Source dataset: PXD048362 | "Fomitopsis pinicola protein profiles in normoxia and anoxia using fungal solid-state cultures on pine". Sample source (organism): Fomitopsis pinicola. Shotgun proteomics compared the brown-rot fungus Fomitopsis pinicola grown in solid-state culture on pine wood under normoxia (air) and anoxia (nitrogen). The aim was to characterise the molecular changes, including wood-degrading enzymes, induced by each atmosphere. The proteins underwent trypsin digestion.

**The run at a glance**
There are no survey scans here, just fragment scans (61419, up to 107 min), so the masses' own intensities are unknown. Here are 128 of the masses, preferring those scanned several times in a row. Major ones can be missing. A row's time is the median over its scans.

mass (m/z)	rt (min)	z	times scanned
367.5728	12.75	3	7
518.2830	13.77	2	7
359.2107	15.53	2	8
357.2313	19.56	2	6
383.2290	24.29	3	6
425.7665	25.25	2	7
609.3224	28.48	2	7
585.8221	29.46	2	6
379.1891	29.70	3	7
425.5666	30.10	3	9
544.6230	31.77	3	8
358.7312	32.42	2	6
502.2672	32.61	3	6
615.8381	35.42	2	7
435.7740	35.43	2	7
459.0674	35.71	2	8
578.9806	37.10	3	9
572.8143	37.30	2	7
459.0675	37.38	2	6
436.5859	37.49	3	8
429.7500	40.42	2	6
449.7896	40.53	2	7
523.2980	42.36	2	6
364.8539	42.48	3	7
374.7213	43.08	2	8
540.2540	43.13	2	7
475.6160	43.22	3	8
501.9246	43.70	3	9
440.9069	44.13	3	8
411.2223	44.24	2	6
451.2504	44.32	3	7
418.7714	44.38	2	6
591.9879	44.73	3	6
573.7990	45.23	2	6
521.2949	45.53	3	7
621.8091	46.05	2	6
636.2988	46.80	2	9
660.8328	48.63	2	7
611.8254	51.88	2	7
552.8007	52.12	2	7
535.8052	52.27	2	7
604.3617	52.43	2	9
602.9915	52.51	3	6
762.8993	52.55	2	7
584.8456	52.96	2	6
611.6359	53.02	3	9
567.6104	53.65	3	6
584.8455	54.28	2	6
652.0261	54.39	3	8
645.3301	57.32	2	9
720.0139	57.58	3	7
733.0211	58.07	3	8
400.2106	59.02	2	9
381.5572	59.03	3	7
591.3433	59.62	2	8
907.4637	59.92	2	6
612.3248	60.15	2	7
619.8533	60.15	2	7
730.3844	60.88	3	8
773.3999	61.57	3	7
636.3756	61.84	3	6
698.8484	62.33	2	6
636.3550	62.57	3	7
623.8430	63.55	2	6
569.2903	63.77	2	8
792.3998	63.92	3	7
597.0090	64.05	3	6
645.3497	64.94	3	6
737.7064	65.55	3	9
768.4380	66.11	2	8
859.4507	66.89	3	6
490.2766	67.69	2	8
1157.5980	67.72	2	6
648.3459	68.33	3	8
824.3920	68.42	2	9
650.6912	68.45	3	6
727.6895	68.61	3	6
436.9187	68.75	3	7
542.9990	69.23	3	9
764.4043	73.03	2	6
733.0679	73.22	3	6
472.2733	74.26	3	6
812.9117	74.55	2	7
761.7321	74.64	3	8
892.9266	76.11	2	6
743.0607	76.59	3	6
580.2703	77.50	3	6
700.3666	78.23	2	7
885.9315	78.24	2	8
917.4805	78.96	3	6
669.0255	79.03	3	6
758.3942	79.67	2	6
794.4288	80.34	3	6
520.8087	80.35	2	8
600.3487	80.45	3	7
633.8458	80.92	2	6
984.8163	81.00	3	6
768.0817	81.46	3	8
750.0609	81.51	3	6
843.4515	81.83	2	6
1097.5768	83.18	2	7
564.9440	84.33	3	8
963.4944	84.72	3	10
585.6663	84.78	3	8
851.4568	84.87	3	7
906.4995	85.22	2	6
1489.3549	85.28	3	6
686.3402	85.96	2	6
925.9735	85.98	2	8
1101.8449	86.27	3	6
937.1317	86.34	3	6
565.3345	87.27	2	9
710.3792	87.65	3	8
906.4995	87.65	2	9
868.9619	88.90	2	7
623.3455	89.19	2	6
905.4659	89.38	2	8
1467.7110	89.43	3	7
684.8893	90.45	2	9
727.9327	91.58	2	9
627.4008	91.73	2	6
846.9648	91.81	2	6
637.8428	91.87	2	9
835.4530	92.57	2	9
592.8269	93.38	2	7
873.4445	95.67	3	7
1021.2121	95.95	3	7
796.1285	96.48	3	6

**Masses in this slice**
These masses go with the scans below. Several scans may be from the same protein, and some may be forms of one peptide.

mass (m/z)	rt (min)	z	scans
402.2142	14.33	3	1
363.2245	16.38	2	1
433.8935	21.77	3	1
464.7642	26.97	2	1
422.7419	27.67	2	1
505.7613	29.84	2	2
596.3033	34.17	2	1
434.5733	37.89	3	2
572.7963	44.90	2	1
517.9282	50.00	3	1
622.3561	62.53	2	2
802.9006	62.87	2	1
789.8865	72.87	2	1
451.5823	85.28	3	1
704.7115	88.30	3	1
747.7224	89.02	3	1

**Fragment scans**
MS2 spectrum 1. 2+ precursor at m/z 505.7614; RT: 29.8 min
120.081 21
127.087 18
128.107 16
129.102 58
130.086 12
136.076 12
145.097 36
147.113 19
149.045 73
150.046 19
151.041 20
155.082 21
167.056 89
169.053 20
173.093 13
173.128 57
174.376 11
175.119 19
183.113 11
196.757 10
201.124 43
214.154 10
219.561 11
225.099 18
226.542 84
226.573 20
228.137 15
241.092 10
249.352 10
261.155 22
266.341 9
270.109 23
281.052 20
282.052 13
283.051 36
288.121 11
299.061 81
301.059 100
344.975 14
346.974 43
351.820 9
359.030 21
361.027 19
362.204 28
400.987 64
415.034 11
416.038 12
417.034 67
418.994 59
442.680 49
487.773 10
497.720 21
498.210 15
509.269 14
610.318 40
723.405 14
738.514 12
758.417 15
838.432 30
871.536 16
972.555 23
Proposed peptides: {"ATDLTFTNK": "very high, 99%"}
Labelled peaks:
120.081  imm. F
129.102  y1-H2O+
130.086  y1-NH3+
145.097  a2+
147.113  y1+
155.082  b2-H2O+
173.093  b2+
261.155  y2+
270.109  b3-H2O+
288.121  b3+
362.204  y3+
509.269  y4+
610.318  y5+
723.405  y6+
838.432  y7+

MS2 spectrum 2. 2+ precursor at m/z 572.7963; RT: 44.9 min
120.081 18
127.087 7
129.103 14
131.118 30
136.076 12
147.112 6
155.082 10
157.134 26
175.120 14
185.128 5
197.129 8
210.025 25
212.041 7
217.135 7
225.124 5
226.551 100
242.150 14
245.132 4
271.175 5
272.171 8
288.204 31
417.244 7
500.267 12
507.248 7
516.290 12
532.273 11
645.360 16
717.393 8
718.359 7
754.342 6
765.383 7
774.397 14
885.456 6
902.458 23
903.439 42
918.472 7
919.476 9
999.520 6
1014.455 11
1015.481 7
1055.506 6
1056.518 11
Proposed peptides: {"LQEELDELR": "very high, 99%"}
Labelled peaks:
175.120  y1+
225.124  b2-NH3+
242.150  b2+
271.175  y2-NH3+
288.204  y2+
417.244  y3+
507.248  y8-H2O++
532.273  y4+
645.360  y5+
774.397  y6+
903.439  y7+
1014.455  y8-NH3+

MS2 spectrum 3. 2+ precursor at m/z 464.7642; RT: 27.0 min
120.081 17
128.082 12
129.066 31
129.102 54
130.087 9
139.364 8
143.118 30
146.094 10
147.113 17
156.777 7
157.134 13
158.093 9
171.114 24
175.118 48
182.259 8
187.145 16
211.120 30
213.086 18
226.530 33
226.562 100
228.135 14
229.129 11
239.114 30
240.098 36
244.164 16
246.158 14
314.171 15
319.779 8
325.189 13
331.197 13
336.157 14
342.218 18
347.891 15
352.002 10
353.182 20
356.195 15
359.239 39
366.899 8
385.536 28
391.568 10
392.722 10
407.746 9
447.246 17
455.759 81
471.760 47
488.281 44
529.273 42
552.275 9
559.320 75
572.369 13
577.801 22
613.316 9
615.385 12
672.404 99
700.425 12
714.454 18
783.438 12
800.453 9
Proposed peptides: {"QQLAELAR": "very high, 99%"}
Labelled peaks:
158.093  y1-NH3+
175.118  y1+
229.129  a2+
239.114  b2-H2O+
240.098  b2-NH3+
246.158  y2+
314.171  int LAE
342.218  a3+
353.182  b3-NH3+
359.239  y3+
455.759  p-H2O++
488.281  y4+
552.275  b5-H2O+
559.320  y5+
672.404  y6+
783.438  y7-NH3+
800.453  y7+

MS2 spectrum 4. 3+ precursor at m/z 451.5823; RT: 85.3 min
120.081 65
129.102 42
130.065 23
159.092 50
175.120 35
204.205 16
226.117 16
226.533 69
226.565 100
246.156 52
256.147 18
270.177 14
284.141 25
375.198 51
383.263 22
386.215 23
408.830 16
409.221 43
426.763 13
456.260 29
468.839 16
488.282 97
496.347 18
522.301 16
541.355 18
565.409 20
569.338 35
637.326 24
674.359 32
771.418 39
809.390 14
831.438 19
Proposed peptides: {"RDALLFDIFSR": "very high, 99%"}
Labelled peaks:
120.081  imm. F
175.120  y1+
409.221  y3+
456.260  b4+
522.301  y4+
569.338  b5+
637.326  y5+
831.438  b7+
Looks chimeric with: LKLILPWLEAR, charge 3, m/z 451.29; its peaks: y2+ 246.156, y3+ 375.198, y4+ 488.282, y5+ 674.359, y6+ 771.418

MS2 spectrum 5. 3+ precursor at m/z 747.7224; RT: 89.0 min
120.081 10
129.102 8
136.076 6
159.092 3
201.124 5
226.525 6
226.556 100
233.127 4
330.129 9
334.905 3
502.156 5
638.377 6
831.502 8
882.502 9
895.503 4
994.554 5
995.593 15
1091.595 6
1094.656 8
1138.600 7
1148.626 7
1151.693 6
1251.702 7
Proposed peptides: {"VDDIADLTFLNEASVVHNLR": "high, 90%"}
Labelled peaks:
120.081  imm. F
330.129  b3+
638.377  y5+
895.503  y8+
1138.600  y10+
1251.702  y11+

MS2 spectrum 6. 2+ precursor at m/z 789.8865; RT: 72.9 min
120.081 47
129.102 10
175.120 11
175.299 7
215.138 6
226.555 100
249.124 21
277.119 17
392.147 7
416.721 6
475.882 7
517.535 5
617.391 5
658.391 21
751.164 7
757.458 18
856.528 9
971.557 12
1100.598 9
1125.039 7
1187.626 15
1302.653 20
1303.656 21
Proposed peptides: {"FEDSEDVVLQLER": "very high, 99%"}
Labelled peaks:
120.081  imm. F
175.120  y1+
249.124  a2+
277.119  b2+
392.147  b3+
658.391  y5+
757.458  y6+
856.528  y7+
971.557  y8+
1100.598  y9+
1187.626  y10+
1302.653  y11+
1303.656  y11+ isotope

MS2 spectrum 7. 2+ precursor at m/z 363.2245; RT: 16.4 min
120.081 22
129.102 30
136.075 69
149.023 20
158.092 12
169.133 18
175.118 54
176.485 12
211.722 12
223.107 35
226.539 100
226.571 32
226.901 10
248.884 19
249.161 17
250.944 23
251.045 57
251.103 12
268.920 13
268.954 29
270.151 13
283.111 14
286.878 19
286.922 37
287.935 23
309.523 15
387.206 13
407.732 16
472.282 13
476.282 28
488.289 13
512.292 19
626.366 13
Proposed peptides: {"KHKGAGK": "very low, 35%"}
Labelled peaks:
129.102  y1-H2O+

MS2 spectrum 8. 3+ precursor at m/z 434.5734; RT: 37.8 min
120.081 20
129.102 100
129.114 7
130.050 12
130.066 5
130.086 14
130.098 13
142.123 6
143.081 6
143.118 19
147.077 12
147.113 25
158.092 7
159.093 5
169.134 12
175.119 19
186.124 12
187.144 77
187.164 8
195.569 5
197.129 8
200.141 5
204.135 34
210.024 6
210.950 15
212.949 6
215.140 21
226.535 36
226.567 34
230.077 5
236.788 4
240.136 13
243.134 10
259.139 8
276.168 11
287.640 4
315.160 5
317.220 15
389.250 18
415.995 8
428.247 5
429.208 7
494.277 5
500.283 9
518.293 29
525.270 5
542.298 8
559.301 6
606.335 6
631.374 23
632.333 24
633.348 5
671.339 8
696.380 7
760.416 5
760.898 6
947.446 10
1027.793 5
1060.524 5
Proposed peptides: {"AKDNLELELTR": "very high, 99%"}
Labelled peaks:
129.114  imm. R
158.092  y1-NH3+
175.119  y1+
186.124  y3-H2O++
200.141  b2+
259.139  y2-NH3+
276.168  y2+
389.250  y3+
428.247  y7-H2O++
429.208  b4+
494.277  y8++
500.283  y4-H2O+
518.293  y4+
525.270  b5-NH3+
542.298  b5+
631.374  y5+
671.339  b6+
760.416  y6+

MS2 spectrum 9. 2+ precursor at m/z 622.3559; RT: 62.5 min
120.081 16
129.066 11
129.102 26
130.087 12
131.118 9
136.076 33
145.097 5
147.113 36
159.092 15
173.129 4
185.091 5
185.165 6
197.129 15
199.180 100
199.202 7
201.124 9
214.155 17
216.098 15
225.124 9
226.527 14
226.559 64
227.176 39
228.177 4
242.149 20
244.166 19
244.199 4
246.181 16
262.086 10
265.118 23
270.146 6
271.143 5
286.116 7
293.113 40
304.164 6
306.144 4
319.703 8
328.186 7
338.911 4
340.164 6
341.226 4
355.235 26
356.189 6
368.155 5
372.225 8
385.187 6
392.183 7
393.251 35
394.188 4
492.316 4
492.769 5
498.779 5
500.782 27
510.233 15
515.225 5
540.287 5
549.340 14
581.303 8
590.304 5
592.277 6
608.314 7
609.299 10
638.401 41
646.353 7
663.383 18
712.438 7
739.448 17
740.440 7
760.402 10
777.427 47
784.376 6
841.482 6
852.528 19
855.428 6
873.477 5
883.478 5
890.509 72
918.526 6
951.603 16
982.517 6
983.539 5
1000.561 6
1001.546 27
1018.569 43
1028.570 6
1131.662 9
Proposed peptides: {"YEVLTPGVIPR": "very high, 99%"}
Labelled peaks:
136.076  imm. Y
265.118  a2+
293.113  b2+
319.703  y6++
392.183  b3+
638.401  y6+
739.448  y7+
852.528  y8+
951.603  y9+
Looks chimeric with: LLQINNGVFVK, charge 2, m/z 622.87; its peaks: y1+ 147.113, b2+ 227.176, y2+ 246.181, b3+ 355.235, y3+ 393.251, y4+ 492.316, y5+ 549.340, y6+ 663.383, y7+ 777.427, y8+ 890.509, y9+ 1018.569, y10+ 1131.662

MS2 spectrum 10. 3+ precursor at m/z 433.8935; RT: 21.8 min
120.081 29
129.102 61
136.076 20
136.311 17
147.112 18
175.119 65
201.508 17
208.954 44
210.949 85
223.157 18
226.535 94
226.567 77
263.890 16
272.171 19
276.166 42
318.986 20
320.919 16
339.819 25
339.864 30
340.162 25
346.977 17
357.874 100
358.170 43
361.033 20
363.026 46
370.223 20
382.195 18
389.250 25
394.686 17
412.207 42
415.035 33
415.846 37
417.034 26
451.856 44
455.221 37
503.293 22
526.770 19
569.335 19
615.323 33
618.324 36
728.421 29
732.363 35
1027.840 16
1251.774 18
Proposed peptides: {"NKDPLNDNLTR": "very high, 99%"}
Labelled peaks:
175.119  y1+
276.166  y2+
340.162  b3-H2O+
358.170  b3+
389.250  y3+
455.221  b4+
503.293  y4+
618.324  y5+
732.363  y6+

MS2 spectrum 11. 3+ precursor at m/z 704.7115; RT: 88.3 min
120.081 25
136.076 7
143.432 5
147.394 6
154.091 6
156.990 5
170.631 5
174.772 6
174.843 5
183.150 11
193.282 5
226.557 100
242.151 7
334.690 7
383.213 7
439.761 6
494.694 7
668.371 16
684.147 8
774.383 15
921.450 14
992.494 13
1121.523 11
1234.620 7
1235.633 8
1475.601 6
Proposed peptides: {"QILQANPILEAFGNAQTQR": "high, 90%"}
Labelled peaks:
120.081  imm. F
242.151  b2+
668.371  b6+
774.383  y7+
921.450  y8+
992.494  y9+
1121.523  y10+
1234.620  y11+
1235.633  y11+ isotope

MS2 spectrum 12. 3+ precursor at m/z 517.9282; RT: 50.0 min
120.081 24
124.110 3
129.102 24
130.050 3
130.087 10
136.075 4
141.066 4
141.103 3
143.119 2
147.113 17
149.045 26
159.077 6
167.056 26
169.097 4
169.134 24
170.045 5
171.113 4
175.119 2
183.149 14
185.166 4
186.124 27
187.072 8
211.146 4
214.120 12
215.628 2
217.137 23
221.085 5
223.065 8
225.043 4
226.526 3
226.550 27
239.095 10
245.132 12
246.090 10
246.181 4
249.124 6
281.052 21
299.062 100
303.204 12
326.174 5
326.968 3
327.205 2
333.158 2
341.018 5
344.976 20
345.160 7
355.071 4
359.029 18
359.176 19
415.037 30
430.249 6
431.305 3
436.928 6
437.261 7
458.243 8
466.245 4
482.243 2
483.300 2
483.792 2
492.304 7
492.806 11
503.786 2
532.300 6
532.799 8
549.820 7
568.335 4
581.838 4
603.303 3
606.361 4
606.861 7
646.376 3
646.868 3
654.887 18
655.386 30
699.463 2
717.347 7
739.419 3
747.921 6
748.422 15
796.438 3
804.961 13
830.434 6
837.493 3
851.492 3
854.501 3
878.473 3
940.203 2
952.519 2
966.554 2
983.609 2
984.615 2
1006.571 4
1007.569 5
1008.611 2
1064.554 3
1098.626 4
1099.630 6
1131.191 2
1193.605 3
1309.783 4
Proposed peptides: {"FEQGFIINHYAGR": "high, 90%"}
Labelled peaks:
120.081  imm. F
136.075  imm. Y
175.119  y1+
249.124  a2+
359.176  y6++
466.245  y4+
603.303  y5+
717.347  y6+
830.434  y7+

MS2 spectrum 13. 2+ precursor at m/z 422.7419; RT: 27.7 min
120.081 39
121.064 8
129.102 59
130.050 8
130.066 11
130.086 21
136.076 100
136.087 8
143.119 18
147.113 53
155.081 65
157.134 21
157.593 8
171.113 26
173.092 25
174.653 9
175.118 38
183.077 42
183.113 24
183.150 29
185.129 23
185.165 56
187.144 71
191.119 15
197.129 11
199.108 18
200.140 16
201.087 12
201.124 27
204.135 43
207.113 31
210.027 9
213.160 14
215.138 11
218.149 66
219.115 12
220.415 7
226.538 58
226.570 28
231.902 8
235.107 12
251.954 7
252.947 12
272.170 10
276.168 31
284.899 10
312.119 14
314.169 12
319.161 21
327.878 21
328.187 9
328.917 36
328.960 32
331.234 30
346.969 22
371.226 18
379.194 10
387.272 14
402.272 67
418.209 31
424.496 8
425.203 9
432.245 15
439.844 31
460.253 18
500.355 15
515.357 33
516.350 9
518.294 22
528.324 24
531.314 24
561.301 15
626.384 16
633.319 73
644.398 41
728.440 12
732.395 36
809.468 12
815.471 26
Proposed peptides: {"EAELALAK": "very high, 98%"}
Labelled peaks:
129.102  y1-H2O+
130.086  y1-NH3+
147.113  y1+
173.092  a2+
183.077  b2-H2O+
200.140  y2-H2O+
201.087  b2+
201.124  y2-NH3+
218.149  y2+
312.119  b3-H2O+
314.169  int AEL
331.234  y3+
402.272  y4+
425.203  b4-H2O+
515.357  y5+
626.384  y6-H2O+
644.398  y6+

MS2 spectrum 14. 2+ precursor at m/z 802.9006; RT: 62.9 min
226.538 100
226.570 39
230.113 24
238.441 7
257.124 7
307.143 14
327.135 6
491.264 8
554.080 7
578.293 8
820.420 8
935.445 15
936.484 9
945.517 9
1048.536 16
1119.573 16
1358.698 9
Proposed peptides: {"TQQQALDELSALC[Carbamidomethyl]K": "very high, 99%"}
Labelled peaks:
230.113  b2+
307.143  y2+
491.264  y4+
578.293  y5+
820.420  y7+
935.445  y8+
1048.536  y9+
1119.573  y10+

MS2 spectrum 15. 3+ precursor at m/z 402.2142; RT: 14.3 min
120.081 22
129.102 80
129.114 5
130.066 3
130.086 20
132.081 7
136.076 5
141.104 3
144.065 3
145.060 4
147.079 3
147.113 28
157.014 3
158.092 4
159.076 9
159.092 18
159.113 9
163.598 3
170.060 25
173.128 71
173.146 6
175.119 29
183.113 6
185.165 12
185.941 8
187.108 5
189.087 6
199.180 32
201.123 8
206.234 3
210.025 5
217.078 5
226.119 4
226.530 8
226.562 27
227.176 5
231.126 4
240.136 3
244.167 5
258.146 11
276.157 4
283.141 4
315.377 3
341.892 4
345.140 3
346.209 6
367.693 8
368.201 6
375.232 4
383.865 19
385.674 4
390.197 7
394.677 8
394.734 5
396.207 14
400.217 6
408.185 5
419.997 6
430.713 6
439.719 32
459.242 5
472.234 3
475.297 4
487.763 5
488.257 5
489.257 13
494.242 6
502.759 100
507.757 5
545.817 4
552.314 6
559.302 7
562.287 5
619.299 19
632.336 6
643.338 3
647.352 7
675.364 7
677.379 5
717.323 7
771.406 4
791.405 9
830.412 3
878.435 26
Proposed peptides: {"SLSEREQSIR": "very high, 99%"}
Labelled peaks:
129.114  imm. R
158.092  y1-NH3+
173.128  a2+
175.119  y1+
183.113  b2-H2O+
201.123  b2+
345.140  int EQS
375.232  y3+
396.207  p-H2O+++
459.242  y7++
494.242  y8-NH3++
502.759  y8++
559.302  y9++
632.336  y5+
771.406  y6-NH3+
Looks chimeric with: LIVSGSGDKTAR, charge 3, m/z 401.89; its peaks: b2+ 227.176, y4+ 475.297, y6+ 647.352, y8+ 791.405, y9+ 878.435

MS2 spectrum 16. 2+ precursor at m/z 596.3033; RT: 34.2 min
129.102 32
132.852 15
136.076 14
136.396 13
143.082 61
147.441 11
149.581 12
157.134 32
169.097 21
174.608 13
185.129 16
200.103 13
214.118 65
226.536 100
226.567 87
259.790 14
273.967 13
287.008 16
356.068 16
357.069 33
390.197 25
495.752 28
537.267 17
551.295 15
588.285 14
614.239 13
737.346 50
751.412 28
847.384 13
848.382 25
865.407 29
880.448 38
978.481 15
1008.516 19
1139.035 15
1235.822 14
Proposed peptides: {"AAALQAEFNEK": "very high, 99%"}
Labelled peaks:
129.102  y1-H2O+
143.082  b2+
214.118  b3+
390.197  y3+
537.267  y4+
737.346  y6+
847.384  y7-H2O+
848.382  y7-NH3+
865.407  y7+
978.481  y8+
Looks chimeric with: LAQESINYVR, charge 2, m/z 596.82; its peaks: b2+ 185.129, y4+ 551.295, y6+ 751.412, y7+ 880.448, y8+ 1008.516

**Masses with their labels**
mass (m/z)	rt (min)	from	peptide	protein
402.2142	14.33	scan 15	SLSEREQSIR	Nonmuscle myosin heavy chain b (A0A165LNU6)
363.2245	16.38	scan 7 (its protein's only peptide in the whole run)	KHKGAGK (only a guess)	2-oxoisovalerate dehydrogenase subunit alpha (A0A165L6F4), if the peptide is right (rests on one peptide)
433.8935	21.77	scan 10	NKDPLNDNLTR	Nonmuscle myosin heavy chain b (A0A165LNU6)
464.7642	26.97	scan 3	QQLAELAR	Nonmuscle myosin heavy chain b (A0A165LNU6)
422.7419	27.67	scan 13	EAELALAK	Nonmuscle myosin heavy chain b (A0A165LNU6)
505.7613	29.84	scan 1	ATDLTFTNK	Nonmuscle myosin heavy chain b (A0A165LNU6)
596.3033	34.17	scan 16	AAALQAEFNEK	Nonmuscle myosin heavy chain b (A0A165LNU6)
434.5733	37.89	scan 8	AKDNLELELTR	Nonmuscle myosin heavy chain b (A0A165LNU6)
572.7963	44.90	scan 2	LQEELDELR	Nonmuscle myosin heavy chain b (A0A165LNU6)
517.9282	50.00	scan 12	FEQGFIINHYAGR	Nonmuscle myosin heavy chain b (A0A165LNU6)
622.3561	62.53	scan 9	YEVLTPGVIPR	Nonmuscle myosin heavy chain b (A0A165LNU6)
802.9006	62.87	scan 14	TQQQALDELSALC[Carbamidomethyl]K	Nonmuscle myosin heavy chain b (A0A165LNU6)
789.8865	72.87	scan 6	FEDSEDVVLQLER	Nonmuscle myosin heavy chain b (A0A165LNU6)
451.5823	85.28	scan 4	RDALLFDIFSR	Nonmuscle myosin heavy chain b (A0A165LNU6)
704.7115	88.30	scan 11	QILQANPILEAFGNAQTQR	Nonmuscle myosin heavy chain b (A0A165LNU6)
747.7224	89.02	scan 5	VDDIADLTFLNEASVVHNLR	Nonmuscle myosin heavy chain b (A0A165LNU6)

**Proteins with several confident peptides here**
- Scans 1, 2, 3, 4, 5, 6, 8, 9, 10, 11, 12, 13, 14, 15 and 16: 15 peptides of Nonmuscle myosin heavy chain b (DAEQUDRAFT_732373, A0A165LNU6, Daedalea quercina). These scans cover residues 15-25, 79-98, 253-271, 448-461, 578-586, 613-625, 637-647, 765-775, 819-829, 895-902, 1103-1110, 1178-1186, 1258-1267, 1326-1338 and 1536-1546 of its 2340 residues.